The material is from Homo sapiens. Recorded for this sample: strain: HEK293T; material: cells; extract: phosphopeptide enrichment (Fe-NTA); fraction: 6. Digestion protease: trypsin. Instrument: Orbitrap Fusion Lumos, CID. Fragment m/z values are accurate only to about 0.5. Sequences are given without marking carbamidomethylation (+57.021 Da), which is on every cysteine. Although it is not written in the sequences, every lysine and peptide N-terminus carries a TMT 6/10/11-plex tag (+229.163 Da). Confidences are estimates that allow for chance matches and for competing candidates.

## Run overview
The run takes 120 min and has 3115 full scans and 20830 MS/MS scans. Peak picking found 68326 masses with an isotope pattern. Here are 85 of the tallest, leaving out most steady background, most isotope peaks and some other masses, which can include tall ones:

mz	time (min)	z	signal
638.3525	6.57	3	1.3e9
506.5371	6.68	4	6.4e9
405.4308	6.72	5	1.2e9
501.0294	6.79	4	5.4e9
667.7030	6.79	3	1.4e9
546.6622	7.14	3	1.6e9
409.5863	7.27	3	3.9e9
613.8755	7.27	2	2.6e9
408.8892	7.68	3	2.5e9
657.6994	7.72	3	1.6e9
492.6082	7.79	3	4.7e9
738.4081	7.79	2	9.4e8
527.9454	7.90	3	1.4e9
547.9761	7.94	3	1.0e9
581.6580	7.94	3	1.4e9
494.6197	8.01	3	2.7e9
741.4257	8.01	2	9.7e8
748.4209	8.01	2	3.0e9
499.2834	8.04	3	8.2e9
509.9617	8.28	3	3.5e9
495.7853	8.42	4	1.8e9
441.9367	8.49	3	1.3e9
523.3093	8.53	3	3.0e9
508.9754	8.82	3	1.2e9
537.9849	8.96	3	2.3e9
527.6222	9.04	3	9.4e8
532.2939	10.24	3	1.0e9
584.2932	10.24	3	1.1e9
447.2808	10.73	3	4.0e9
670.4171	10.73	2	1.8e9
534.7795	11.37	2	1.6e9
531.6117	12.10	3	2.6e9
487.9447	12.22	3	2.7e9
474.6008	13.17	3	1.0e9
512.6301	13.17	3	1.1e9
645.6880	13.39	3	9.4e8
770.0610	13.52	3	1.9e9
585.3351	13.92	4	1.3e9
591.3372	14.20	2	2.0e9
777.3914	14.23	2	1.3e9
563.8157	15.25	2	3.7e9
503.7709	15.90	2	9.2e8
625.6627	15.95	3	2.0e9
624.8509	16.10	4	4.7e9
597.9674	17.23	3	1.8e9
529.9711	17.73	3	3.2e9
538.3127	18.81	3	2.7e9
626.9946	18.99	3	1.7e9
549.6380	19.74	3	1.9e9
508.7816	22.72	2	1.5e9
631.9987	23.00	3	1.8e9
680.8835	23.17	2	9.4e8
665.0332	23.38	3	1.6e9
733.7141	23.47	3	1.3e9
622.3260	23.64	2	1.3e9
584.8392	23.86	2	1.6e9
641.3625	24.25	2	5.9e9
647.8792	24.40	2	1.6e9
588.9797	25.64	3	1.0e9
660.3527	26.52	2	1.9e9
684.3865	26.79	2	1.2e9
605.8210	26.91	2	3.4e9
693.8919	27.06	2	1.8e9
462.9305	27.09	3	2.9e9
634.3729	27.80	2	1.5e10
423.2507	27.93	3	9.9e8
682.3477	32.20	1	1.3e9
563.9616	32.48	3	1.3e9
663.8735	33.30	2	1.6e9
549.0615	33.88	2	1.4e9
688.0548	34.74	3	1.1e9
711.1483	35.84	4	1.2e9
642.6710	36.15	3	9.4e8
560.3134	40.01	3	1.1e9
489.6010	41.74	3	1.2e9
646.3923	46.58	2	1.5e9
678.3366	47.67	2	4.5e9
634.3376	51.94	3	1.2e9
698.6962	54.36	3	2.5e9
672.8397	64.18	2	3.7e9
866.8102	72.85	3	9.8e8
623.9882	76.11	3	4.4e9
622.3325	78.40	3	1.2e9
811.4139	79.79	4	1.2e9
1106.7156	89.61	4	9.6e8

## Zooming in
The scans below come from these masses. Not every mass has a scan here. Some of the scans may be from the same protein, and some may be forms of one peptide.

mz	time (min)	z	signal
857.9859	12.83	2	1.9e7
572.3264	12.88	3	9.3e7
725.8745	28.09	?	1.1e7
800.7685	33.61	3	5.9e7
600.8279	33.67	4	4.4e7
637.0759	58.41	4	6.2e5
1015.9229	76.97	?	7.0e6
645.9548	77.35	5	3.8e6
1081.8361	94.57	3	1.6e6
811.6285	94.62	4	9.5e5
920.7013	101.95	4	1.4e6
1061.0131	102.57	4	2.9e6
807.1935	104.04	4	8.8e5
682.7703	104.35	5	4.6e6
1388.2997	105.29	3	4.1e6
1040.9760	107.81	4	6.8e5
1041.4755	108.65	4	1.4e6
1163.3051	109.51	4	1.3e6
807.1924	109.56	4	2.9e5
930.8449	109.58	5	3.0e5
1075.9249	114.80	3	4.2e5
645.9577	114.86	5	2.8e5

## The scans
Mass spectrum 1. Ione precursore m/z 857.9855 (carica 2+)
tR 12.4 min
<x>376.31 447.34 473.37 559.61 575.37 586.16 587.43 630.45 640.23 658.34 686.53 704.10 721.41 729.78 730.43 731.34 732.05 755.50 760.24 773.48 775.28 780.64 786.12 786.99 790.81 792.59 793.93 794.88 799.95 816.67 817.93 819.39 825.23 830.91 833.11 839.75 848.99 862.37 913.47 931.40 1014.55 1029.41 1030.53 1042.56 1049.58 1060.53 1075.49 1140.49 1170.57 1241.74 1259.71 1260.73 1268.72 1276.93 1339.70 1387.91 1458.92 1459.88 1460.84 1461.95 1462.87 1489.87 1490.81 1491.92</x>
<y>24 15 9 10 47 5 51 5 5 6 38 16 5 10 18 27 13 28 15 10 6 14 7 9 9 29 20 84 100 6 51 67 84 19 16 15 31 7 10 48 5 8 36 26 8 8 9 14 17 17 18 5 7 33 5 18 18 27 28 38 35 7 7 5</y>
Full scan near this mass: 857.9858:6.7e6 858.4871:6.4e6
First choice: KVS[Phospho]SAEGAAK (prob. 0.55); KVSS[Phospho]AEGAAK (prob. 0.45)
Source protein: Non-histone chromosomal protein HMG-14 (HMGN1, P05114)
Fragment annotation (first sequence): 376.31 y1+ | 447.34 y2+ | 575.37 y4+ | 775.28 y6+ | 862.37 y7+ | 1029.41 y8+ | 587.43 b1+ | 686.53 b2+ | 1140.49 b6+ | 1268.72 b8+ | 1339.70 b9+ | 931.40 y8-H3PO4+ | 1030.53 y9-H3PO4+ | 755.50 b3-H3PO4+ | 913.47 b5-H3PO4+ | 1042.56 b6-H3PO4+ | 1170.57 b8-H3PO4+ | 586.16 b8-H3PO4++ | 1241.74 b9-H3PO4+ | 559.61 a1+ | 658.34 a2+ | 848.99 parent-H2O++

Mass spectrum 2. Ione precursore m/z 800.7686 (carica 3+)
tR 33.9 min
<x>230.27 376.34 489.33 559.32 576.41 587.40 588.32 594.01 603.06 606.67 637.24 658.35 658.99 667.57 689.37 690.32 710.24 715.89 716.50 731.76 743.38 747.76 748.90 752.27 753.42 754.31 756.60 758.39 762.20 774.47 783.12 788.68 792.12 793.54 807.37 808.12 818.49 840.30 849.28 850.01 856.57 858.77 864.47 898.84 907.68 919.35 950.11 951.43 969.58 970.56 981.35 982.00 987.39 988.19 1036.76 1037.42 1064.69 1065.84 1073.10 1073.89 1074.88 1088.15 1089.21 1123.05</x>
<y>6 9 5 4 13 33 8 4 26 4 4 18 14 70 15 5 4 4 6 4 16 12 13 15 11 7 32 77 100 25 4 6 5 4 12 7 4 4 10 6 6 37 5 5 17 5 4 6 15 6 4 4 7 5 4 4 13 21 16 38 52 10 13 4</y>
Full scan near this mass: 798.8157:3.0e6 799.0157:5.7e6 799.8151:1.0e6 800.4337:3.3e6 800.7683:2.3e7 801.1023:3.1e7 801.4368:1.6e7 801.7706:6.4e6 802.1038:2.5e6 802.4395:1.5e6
First choice: KPSSEERET[Phospho]EISLK (prob. 0.35); KPSS[Phospho]EERETEISLK (prob. 0.30); KPS[Phospho]SEERETEISLK (prob. 0.30)
Source protein: PC4 and SFRS1-interacting protein (PSIP1, O75475)
Fragment annotation (first sequence): 376.34 y1+ | 489.33 y2+ | 576.41 y3+ | 689.37 y4+ | 818.49 y5+ | 587.40 b1+ | 792.12 b9++ | 856.57 b10++ | 594.01 y8-H3PO4++ | 658.35 y9-H3PO4++ | 969.58 b5-H2O+ | 807.37 b10-H3PO4++ | 743.38 a3+ or b9-H3PO4++ | 907.68 y13++ or b12-H3PO4++ | 588.32 b1+ M+1 | 690.32 y4+ M+1

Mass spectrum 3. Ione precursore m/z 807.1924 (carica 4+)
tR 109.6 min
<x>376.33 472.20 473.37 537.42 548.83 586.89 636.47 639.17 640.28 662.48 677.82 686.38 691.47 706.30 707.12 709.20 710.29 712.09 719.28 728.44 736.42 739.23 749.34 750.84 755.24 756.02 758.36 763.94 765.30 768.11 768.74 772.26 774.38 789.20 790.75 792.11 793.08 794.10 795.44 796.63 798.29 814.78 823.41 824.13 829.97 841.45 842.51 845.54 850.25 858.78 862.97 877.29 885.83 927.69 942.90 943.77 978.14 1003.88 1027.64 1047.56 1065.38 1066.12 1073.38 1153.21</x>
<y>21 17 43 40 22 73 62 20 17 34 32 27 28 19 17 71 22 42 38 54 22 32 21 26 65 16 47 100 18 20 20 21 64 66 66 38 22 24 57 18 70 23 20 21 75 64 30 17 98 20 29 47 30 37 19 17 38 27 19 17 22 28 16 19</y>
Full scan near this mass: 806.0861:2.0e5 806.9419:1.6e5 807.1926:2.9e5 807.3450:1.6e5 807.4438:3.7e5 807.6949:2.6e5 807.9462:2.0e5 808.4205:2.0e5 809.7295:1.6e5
First choice: QVETEEAGVVTTATASVNLKVS[Phospho]PK (prob. 0.99)
Source protein: PC4 and SFRS1-interacting protein (PSIP1, O75475)
Fragment annotation: 376.33 y1+ | 473.37 y2+ | 739.23 y4+ | 548.83 y5++ | 712.09 y8++ | 877.29 y12++ | 927.69 y13++ | 978.14 y14++ | 1027.64 y15++ | 1073.38 b8+ | 823.41 b14++ | 763.94 b13-H2O++

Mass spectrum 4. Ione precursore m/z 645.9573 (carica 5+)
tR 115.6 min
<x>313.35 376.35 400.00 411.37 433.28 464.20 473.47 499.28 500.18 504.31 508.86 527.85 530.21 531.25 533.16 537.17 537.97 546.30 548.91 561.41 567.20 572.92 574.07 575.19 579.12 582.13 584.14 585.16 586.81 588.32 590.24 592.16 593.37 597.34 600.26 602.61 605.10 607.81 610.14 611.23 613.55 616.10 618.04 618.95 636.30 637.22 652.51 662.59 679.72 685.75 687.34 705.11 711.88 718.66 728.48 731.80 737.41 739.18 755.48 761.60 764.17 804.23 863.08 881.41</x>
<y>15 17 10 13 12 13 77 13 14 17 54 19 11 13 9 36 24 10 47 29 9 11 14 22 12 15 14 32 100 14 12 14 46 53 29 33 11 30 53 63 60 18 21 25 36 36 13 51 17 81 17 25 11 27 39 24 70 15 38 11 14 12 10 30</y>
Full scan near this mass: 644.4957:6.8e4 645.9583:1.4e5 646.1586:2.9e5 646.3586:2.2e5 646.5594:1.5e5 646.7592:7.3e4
First choice: QVETEEAGVVTTATASVNLKVS[Phospho]PK (prob. 0.99)
Source protein: PC4 and SFRS1-interacting protein (PSIP1, O75475)
Fragment annotation: 376.35 y1+ | 473.47 y2+ | 662.59 y7++ | 585.16 y12+++ | 687.34 b4+ | 737.41 b12++

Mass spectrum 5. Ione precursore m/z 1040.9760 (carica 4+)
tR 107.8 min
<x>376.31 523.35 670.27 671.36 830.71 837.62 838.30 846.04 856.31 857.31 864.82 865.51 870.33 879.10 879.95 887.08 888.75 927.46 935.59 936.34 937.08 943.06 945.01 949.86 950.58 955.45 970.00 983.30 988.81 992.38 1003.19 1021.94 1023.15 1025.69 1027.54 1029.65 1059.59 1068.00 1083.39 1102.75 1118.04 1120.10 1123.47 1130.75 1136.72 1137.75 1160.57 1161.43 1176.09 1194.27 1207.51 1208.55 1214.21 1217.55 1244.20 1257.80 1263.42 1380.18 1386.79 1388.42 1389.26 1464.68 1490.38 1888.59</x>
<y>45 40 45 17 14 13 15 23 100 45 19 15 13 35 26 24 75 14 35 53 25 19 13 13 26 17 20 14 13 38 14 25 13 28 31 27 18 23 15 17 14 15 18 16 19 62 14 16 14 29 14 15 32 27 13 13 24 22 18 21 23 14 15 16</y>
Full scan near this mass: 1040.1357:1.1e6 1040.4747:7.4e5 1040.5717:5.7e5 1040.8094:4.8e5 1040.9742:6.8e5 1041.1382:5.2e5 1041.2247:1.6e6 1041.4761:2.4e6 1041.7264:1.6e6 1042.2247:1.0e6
First choice: TDADSESDNS[Phospho]DNNTIFVQGLGEGVSTDQVGEFFK (prob. 0.35); TDADS[Phospho]ESDNSDNNTIFVQGLGEGVSTDQVGEFFK (prob. 0.25); TDADSES[Phospho]DNSDNNTIFVQGLGEGVSTDQVGEFFK (prob. 0.15); T[Phospho]DADSESDNSDNNTIFVQGLGEGVSTDQVGEFFK (prob. 0.10)
Source protein: TATA-binding protein-associated factor 2N (TAF15, Q92804)
Fragment annotation (first sequence): 376.31 y1+ | 523.35 y2+ | 670.27 y3+ | 856.31 y5+ | 955.45 y6+ | 1386.79 y10+ | 1244.20 y21++ | 935.59 b7+ | 1888.59 b15+ | 945.01 b15++ | 1068.00 b17++ | 1160.57 b19++ | 1388.42 b24++ | 1083.39 y7+ or b18-H3PO4++ | 671.36 y3+ M+1 | 857.31 y5+ M+1

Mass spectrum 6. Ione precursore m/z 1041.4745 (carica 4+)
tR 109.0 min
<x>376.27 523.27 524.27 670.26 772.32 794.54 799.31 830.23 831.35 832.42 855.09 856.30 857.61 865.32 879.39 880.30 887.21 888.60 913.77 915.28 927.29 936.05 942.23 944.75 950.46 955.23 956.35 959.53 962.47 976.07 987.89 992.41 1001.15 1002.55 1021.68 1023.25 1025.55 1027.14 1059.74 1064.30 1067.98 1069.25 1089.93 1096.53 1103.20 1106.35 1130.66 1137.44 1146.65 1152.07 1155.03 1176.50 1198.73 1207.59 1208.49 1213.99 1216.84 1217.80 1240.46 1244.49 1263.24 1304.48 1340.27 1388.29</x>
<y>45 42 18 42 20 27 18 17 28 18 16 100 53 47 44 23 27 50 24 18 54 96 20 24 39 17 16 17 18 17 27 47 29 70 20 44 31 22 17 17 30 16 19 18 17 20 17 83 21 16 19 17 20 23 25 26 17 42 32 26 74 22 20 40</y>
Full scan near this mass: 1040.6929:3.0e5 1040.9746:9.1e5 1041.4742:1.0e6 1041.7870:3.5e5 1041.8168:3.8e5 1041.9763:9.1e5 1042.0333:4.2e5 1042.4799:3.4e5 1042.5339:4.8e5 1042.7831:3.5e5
First choice: TDADS[Phospho]ESDNSDNNTIFVQGLGEGVSTDQVGEFFK selected as M+2 (prob. 0.30); TDADSES[Phospho]DNSDNNTIFVQGLGEGVSTDQVGEFFK selected as M+2 (prob. 0.25); TDADSESDNS[Phospho]DNNTIFVQGLGEGVSTDQVGEFFK selected as M+2 (prob. 0.15); T[Phospho]DADSESDNSDNNTIFVQGLGEGVSTDQVGEFFK selected as M+2 (prob. 0.15)
Source protein: TATA-binding protein-associated factor 2N (TAF15, Q92804), if the peptide is right
Fragment annotation (first sequence): 376.27 y1+ | 523.27 y2+ | 670.26 y3+ | 856.30 y5+ | 955.23 y6+ | 1198.73 y8+ | 1137.44 y19++ | 1067.98 b17++ | 1216.84 b20++ | 1388.29 b24++ | 830.23 b6-H3PO4+ | 799.31 y4+ or b5+ | 1244.49 b9+ or y21++ | 524.27 y2+ M+1

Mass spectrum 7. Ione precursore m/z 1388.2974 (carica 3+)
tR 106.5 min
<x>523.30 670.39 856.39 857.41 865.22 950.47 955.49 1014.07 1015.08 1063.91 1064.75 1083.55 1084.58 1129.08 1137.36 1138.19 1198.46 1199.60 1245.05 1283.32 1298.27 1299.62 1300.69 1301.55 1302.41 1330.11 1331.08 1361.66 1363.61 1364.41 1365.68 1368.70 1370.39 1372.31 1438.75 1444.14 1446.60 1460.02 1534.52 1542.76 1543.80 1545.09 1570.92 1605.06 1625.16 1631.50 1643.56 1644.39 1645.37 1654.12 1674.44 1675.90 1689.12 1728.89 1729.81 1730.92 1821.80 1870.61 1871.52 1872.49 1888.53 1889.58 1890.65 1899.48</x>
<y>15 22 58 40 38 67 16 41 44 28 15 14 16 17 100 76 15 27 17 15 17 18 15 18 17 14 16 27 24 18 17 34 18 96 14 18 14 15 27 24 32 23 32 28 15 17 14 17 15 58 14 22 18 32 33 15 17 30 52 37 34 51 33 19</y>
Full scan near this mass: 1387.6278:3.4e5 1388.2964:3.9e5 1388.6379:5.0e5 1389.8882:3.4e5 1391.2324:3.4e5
First choice: TDADS[Phospho]ESDNSDNNTIFVQGLGEGVSTDQVGEFFK selected as M+2 (prob. 0.35); TDADSES[Phospho]DNSDNNTIFVQGLGEGVSTDQVGEFFK selected as M+2 (prob. 0.25); TDADSESDNS[Phospho]DNNTIFVQGLGEGVSTDQVGEFFK selected as M+2 (prob. 0.10); T[Phospho]DADSESDNSDNNTIFVQGLGEGVSTDQVGEFFK selected as M+2 (prob. 0.10)
Source protein: TATA-binding protein-associated factor 2N (TAF15, Q92804)
Fragment annotation (first sequence): 523.30 y2+ | 670.39 y3+ | 856.39 y5+ | 955.49 y6+ | 1083.55 y7+ | 1198.46 y8+ | 1299.62 y9+ | 1542.76 y12+ | 1728.89 y14+ | 1014.07 y17++ | 1063.91 y18++ | 1137.36 y19++ | 1015.08 b7+ | 1446.60 b11+ | 1674.44 b13+ | 1888.53 b15+ | 1870.61 b15-H2O+ | 1871.52 b15-NH3+ | 1644.39 b29-H2O++ | 857.41 y5+ M+1 | 1300.69 y9+ M+1 | 1729.81 y14+ M+1 | 1872.49 b15-NH3+ M+1

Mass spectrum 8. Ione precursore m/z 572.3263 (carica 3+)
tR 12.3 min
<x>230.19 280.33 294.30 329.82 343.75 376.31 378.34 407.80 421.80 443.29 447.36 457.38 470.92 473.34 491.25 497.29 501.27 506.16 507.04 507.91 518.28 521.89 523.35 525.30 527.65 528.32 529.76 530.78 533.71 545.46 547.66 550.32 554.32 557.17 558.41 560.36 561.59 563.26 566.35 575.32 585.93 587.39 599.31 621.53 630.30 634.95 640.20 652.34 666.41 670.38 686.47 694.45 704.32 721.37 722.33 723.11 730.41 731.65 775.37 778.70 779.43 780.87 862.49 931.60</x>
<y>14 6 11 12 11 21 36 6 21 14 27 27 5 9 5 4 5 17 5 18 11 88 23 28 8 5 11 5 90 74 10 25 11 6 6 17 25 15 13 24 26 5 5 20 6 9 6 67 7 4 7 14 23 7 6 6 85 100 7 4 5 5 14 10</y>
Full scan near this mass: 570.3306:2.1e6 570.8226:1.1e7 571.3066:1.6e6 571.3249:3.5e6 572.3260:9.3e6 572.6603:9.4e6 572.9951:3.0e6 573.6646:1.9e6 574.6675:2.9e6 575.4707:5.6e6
First choice: KVS[Phospho]SAEGAAK (prob. 0.90); KVSS[Phospho]AEGAAK (prob. 0.10)
Source protein: Non-histone chromosomal protein HMG-14 (HMGN1, P05114)
Fragment annotation (first sequence): 376.31 y1+ | 447.36 y2+ | 518.28 y3+ | 575.32 y4+ | 704.32 y5+ | 775.37 y6+ | 862.49 y7+ | 587.39 b1+ | 294.30 b1++ | 686.47 b2+ | 470.92 b4++ | 599.31 b7++ | 634.95 b8++ | 670.38 b9++ | 501.27 y3-NH3+ | 558.41 y4-NH3+ | 378.34 b3-H3PO4++ | 421.80 b4-H3PO4++ | 457.38 b5-H3PO4++ | 521.89 b6-H3PO4++ | 550.32 b7-H3PO4++ | 585.93 b8-H3PO4++ | 621.53 b9-H3PO4++ | 343.75 b2++ or y5-H2O++ | 506.16 b5++ or y8-H2O++ | 566.35 parent-H2O+++

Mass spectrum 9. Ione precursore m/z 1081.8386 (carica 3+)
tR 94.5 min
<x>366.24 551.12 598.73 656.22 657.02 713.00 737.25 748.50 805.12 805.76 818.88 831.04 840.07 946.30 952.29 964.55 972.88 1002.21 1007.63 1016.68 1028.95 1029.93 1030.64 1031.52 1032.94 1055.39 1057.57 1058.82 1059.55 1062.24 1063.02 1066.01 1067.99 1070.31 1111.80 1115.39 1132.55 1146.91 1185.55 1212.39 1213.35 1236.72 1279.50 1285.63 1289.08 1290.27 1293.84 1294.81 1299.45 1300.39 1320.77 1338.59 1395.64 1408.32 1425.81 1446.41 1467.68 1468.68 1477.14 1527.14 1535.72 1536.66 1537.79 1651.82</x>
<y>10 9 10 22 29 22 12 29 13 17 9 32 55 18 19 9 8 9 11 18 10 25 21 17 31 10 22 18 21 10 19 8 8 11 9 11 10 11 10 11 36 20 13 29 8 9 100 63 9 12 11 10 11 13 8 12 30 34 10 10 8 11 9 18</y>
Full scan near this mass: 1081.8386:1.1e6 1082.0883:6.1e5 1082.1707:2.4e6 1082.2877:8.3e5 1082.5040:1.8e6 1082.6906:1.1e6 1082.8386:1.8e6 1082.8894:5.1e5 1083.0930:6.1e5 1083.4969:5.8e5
First choice: GDSDTLGALHDLANS[Phospho]PASFLSQSVSSSDR (prob. 0.99)
Source protein: HAUS augmin-like complex subunit 6 (HAUS6, Q7Z4H7)
Fragment annotation: 551.12 y5+ | 737.25 y7+ | 952.29 y9+ | 1212.39 y11+ | 1299.45 y12+ | 1467.68 y14+ | 1213.35 y23++ | 1320.77 y25++ | 946.30 b8+ | 1059.55 b9+ | 598.73 b10++ | 656.22 b11++ | 713.00 b12++ | 748.50 b13++ | 805.76 b14++ | 972.88 b17++ | 1016.68 b18++ | 1146.91 b20++ | 1536.66 y15-H3PO4+ | 840.07 b15-H3PO4++ | 1007.63 b18-H2O++ | 1468.68 b27-H2O++ | 1537.79 y15-H3PO4+ M+1

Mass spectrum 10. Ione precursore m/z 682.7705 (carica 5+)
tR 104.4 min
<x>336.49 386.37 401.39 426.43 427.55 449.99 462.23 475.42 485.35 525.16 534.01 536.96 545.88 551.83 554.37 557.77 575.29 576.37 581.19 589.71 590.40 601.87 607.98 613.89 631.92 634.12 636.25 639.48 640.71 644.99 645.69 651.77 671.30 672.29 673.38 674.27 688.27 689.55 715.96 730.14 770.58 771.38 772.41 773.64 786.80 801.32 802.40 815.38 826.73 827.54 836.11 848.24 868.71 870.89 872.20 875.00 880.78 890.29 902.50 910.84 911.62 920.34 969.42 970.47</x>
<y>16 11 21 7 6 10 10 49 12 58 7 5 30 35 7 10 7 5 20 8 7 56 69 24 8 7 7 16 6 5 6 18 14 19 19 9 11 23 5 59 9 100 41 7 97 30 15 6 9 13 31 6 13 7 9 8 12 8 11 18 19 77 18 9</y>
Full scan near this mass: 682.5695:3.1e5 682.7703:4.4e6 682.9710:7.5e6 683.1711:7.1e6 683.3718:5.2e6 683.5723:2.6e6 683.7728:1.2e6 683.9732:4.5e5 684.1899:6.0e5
First choice: LAEEVPPPPEGLIPAPPVPETTPT[Phospho]PPTK (prob. 0.35); LAEEVPPPPEGLIPAPPVPETT[Phospho]PTPPTK (prob. 0.30); LAEEVPPPPEGLIPAPPVPET[Phospho]TPTPPTK (prob. 0.25)
Source protein: Protein CASC3 (CASC3, O15234)
Fragment annotation (first sequence): 671.30 y4+ | 475.42 y6++ | 689.55 y10++ | 836.11 y13++ | 920.34 y15++ | 672.29 b4+ | 771.38 b5+ | 426.43 y6-H3PO4++ | 386.37 a2+ or b5++ | 772.41 b5+ M+1

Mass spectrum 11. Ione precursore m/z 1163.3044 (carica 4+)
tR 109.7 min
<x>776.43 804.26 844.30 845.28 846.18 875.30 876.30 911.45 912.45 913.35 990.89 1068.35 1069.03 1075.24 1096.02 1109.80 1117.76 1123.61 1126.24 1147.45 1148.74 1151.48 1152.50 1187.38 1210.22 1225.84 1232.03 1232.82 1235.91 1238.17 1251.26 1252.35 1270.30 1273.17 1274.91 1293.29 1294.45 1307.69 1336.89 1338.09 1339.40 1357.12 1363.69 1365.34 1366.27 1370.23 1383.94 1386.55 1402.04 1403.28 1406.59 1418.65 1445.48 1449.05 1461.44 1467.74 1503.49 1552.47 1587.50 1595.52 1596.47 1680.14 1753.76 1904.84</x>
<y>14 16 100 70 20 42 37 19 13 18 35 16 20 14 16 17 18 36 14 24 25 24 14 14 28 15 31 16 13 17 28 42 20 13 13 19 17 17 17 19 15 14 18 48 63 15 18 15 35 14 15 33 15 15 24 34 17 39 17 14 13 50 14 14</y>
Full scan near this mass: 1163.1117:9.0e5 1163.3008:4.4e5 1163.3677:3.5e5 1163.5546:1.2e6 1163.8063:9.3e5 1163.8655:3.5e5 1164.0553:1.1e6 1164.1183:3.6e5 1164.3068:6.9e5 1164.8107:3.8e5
First choice: TGTWEAPVDSSTSGLEQDVAQLNIAEQNWS[Phospho]PGQPSFLQPR (prob. 0.85)
Source protein: Protein CASC3 (CASC3, O15234)
Fragment annotation: 844.30 y7+ | 1126.24 y10+ | 1293.29 y11+ | 1338.09 y23++ | 1402.04 y24++ | 1595.52 y28++ | 804.26 b5+ | 875.30 b6+ | 1365.34 b24++ | 1753.76 b30-H2O++ | 1461.44 b12+ or y12-H2O+ | 845.28 y7+ M+1 | 1294.45 y11+ M+1

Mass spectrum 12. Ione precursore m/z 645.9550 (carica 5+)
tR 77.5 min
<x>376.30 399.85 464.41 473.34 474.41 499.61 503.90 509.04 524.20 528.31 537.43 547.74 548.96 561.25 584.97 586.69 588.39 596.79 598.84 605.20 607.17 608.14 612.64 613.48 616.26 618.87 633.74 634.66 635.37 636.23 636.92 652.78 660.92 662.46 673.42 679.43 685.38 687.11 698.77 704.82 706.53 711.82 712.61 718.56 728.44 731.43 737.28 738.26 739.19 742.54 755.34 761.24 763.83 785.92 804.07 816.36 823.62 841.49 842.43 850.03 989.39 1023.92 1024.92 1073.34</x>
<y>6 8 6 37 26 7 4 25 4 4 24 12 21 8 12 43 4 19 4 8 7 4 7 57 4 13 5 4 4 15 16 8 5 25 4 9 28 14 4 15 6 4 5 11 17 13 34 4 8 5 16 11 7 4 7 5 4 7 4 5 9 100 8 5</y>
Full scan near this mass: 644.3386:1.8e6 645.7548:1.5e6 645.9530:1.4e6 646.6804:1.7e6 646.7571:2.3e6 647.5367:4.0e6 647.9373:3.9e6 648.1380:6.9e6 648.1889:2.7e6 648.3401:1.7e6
The same neutral mass as scan 3, in a different charge state, but 32 min earlier. The peaks in common include that scan's b14++, y1+, y2+ and y5++.
First choice: QVETEEAGVVTTATASVNLKVS[Phospho]PK (prob. 0.98)
Source protein: PC4 and SFRS1-interacting protein (PSIP1, O75475)
Fragment annotation: 376.30 y1+ | 473.34 y2+ | 548.96 y5++ | 662.46 y7++ | 618.87 y13+++ | 718.56 y16+++ | 761.24 y18+++ | 816.36 b5+ | 537.43 b8++ | 737.28 b12++ | 823.62 b14++ | 613.48 y7-H3PO4++ | 706.53 y9-H3PO4++ | 687.11 b11++ or b4+

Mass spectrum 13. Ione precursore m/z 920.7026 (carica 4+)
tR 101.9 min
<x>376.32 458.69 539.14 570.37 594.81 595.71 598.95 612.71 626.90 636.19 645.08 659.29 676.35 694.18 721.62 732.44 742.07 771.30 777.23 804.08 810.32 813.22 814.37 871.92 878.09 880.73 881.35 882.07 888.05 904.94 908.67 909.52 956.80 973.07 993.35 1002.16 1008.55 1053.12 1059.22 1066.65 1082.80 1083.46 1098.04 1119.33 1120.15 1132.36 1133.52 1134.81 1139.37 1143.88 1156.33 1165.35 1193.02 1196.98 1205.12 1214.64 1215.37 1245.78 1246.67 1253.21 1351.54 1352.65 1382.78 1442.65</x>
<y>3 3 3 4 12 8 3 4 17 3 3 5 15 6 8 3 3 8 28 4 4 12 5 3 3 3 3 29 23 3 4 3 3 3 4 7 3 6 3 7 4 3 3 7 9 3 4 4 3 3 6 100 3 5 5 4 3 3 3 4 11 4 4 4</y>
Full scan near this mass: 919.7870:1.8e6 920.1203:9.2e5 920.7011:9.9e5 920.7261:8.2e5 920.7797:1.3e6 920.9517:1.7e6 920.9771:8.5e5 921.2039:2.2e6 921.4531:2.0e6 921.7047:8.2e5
First choice: S[Phospho]MVWPGDGLVPDTAEPHVAPSPTLPSTEDVIR (prob. 0.90)
Source protein: ARF GTPase-activating protein GIT2 (GIT2, Q14161)
Fragment annotation: 732.44 y6+ | 1008.55 y19++ | 1165.35 y22++ | 777.23 y22+++ | 1214.64 y23++ | 813.22 b4+ | 1139.37 b8+ | 1351.54 b10+ | 676.35 b10++ | 626.90 b9++ or b3+ | 814.37 b4+ M+1 | 1352.65 b10+ M+1

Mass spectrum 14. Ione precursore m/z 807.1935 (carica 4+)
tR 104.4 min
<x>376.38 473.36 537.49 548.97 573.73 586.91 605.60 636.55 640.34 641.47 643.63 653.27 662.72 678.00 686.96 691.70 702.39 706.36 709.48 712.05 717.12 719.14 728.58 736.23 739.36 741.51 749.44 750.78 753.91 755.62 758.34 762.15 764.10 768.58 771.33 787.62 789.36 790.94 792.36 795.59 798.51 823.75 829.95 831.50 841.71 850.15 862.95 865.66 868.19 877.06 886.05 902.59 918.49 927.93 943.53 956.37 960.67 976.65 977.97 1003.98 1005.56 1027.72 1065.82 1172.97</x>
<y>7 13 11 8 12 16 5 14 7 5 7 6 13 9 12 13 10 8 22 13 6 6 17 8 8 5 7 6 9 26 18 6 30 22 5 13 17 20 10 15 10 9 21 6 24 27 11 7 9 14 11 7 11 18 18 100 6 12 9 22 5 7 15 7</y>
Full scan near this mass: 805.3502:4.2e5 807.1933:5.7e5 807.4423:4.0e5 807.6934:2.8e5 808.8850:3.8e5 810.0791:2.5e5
The same precursor as scan 3, but 5 min earlier. The peaks in common include that scan's y2+, y4+, y5++, y8++, y12++, y13++, y14++ and y15++.
First choice: QVETEEAGVVTTATASVNLKVS[Phospho]PK (prob. 0.99)
Source protein: PC4 and SFRS1-interacting protein (PSIP1, O75475)
Fragment annotation: 376.38 y1+ | 473.36 y2+ | 640.34 y3+ | 739.36 y4+ | 548.97 y5++ | 605.60 y6++ | 712.05 y8++ | 790.94 y10++ | 877.06 y12++ | 927.93 y13++ | 977.97 y14++ | 1027.72 y15++ | 823.75 b14++ | 902.59 b16++ | 1065.82 b19++ | 764.10 b13-H2O++ | 850.15 b15-H2O++ | 728.58 b12-H2O++ or y18-H3PO4+++

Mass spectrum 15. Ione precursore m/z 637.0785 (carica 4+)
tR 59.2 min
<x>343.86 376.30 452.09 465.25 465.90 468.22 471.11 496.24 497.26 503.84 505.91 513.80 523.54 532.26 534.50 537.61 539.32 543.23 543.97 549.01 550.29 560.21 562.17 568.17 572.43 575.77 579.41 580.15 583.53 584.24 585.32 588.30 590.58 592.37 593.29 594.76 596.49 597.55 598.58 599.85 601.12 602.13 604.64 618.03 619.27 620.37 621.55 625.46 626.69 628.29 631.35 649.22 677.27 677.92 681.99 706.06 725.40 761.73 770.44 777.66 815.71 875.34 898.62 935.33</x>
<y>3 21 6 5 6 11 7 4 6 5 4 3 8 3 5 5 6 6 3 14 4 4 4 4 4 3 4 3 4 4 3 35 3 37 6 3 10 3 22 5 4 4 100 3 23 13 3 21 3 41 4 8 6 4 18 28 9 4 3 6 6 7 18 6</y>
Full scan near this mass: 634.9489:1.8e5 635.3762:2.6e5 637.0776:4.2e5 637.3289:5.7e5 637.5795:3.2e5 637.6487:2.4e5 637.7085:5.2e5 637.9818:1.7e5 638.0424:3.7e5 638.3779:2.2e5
First choice: NWTEDMEGGISS[Phospho]PVKK (prob. 0.98)
Source protein: Nuclear factor 1 C-type (NFIC, P08651)
Fragment annotation: 376.30 y1+ | 549.01 y5++ | 592.37 y6++ | 706.06 y9++ | 631.35 b3+ | 875.34 b5+ | 625.46 b9++ | 681.99 b10++ | 725.40 b11++ | 628.29 y8-H3PO4++

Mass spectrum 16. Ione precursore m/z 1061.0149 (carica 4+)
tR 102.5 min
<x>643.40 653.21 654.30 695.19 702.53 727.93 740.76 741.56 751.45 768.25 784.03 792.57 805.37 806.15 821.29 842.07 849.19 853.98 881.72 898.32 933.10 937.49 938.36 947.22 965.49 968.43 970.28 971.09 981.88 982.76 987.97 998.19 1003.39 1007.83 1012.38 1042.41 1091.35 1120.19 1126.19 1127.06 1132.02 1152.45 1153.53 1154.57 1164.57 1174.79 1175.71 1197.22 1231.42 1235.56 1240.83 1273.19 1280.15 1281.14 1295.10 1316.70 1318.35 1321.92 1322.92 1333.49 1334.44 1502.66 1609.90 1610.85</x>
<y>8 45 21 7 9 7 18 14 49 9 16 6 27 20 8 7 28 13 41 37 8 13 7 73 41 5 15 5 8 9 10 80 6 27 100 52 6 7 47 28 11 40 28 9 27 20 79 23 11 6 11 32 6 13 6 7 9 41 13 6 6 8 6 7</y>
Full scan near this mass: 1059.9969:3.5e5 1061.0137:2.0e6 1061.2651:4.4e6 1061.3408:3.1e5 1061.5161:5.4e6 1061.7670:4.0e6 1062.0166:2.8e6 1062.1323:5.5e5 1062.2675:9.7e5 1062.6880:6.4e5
First choice: ESQLAHIKDEPPPLS[Phospho]PAPLT[Phospho]PAT[Phospho]PSSLDPFFSR (prob. 0.80)
Source protein: E3 ubiquitin-protein ligase HUWE1 (HUWE1, Q7Z6Z7), if the peptide is right
Fragment annotation: 653.21 y5+ | 768.25 y6+ | 968.43 y8+ | 1152.45 y10+ | 1333.49 y11+ | 842.07 y14++ | 947.22 y16++ | 982.76 y17++ | 1316.70 y23++ | 740.76 b9++ | 1609.90 b10+ | 805.37 b10++ | 1007.83 b14++ | 1280.15 b19++ | 970.28 b22+++ | 1235.56 y11-H3PO4+ | 981.88 y18-H3PO4++ | 1042.41 b15-H3PO4++ | 1126.19 b17-H3PO4++ | 1231.42 b19-H3PO4++ | 821.29 b19-H3PO4+++ | 1321.92 b20-H3PO4++ | 702.53 y13-H3PO4++ or y12++ | 751.45 y13++ or b17-H3PO4+++ | 853.98 b11++ or b19+++ | 881.72 b20-H3PO4+++ or y7+ | 898.32 y15++ or y16-H3PO4++ | 1174.79 b18-H3PO4++ or b17++ | 654.30 y5+ M+1 | 1153.53 y10+ M+1 | 1334.44 y11+ M+1

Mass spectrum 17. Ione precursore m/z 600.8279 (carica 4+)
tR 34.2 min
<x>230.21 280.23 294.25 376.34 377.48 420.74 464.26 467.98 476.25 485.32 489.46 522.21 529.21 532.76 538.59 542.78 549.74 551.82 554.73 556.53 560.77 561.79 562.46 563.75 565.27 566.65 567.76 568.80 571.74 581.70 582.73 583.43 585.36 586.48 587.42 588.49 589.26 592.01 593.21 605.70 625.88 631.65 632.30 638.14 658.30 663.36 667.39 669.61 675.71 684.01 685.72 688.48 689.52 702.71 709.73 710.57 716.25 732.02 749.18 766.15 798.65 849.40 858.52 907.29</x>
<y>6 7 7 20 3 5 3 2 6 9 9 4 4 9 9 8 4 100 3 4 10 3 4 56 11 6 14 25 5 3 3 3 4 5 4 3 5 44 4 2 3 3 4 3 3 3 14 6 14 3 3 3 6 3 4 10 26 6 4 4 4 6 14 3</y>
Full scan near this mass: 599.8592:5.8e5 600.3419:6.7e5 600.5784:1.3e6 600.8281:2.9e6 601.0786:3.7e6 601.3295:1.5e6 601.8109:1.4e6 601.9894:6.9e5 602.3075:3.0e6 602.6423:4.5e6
First choice: KPS[Phospho]SEERETEISLK (prob. 0.50); KPSS[Phospho]EERETEISLK (prob. 0.45)
Source protein: PC4 and SFRS1-interacting protein (PSIP1, O75475)
Fragment annotation (first sequence): 376.34 y1+ | 489.46 y2+ | 689.52 y4+ | 732.02 y10++ | 858.52 y13-H3PO4++ | 485.32 b5-H3PO4++ | 667.39 y9++ or b2-NH3+

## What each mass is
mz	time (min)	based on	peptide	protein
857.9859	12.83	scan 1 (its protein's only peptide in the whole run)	KVS[Phospho]SAEGAAK (site uncertain)	HMGN1 (rests on one peptide)
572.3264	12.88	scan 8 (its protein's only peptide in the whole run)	KVS[Phospho]SAEGAAK (site uncertain)	HMGN1 (rests on one peptide)
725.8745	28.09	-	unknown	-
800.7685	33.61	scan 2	KPSSEERET[Phospho]EISLK (site uncertain)	PSIP1
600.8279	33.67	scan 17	KPS[Phospho]SEERETEISLK (site uncertain)	PSIP1
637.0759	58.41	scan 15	NWTEDMEGGISS[Phospho]PVKK	NFIC
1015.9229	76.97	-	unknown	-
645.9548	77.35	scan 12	QVETEEAGVVTTATASVNLKVS[Phospho]PK	PSIP1
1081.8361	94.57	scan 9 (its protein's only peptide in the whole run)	GDSDTLGALHDLANS[Phospho]PASFLSQSVSSSDR	HAUS6 (rests on one peptide)
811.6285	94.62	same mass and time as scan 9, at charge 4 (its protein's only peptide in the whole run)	GDSDTLGALHDLANS[Phospho]PASFLSQSVSSSDR	HAUS6 (rests on one peptide)
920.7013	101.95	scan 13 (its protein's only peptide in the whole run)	S[Phospho]MVWPGDGLVPDTAEPHVAPSPTLPSTEDVIR	GIT2 (rests on one peptide)
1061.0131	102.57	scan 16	ESQLAHIKDEPPPLS[Phospho]PAPLT[Phospho]PAT[Phospho]PSSLDPFFSR (uncertain)	HUWE1, if the peptide is right
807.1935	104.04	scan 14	QVETEEAGVVTTATASVNLKVS[Phospho]PK	PSIP1
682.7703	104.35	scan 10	LAEEVPPPPEGLIPAPPVPETTPT[Phospho]PPTK (site uncertain)	CASC3
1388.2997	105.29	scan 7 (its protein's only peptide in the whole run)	TDADS[Phospho]ESDNSDNNTIFVQGLGEGVSTDQVGEFFK selected as M+2 (site uncertain)	TAF15 (rests on one peptide)
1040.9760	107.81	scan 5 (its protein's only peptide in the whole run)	TDADSESDNS[Phospho]DNNTIFVQGLGEGVSTDQVGEFFK (site uncertain)	TAF15 (rests on one peptide)
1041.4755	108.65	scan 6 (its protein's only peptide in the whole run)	TDADS[Phospho]ESDNSDNNTIFVQGLGEGVSTDQVGEFFK selected as M+2 (only a guess)	TAF15, if the peptide is right (rests on one peptide)
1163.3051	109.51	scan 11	TGTWEAPVDSSTSGLEQDVAQLNIAEQNWS[Phospho]PGQPSFLQPR	CASC3
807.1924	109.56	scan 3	QVETEEAGVVTTATASVNLKVS[Phospho]PK	PSIP1
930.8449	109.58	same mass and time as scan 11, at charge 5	TGTWEAPVDSSTSGLEQDVAQLNIAEQNWS[Phospho]PGQPSFLQPR	CASC3
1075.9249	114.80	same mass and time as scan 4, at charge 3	QVETEEAGVVTTATASVNLKVS[Phospho]PK	PSIP1
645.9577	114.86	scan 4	QVETEEAGVVTTATASVNLKVS[Phospho]PK	PSIP1

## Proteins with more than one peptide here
- Scans 2, 3, 4, 12, 14 and 17: 2 peptides of PC4 and SFRS1-interacting protein (PSIP1, O75475). These scans cover residues 156-179 and 511-524 of its 530 residues.
- Scans 10 and 11: 2 peptides of Protein CASC3 (CASC3, O15234). These scans cover residues 420-487 of its 703 residues.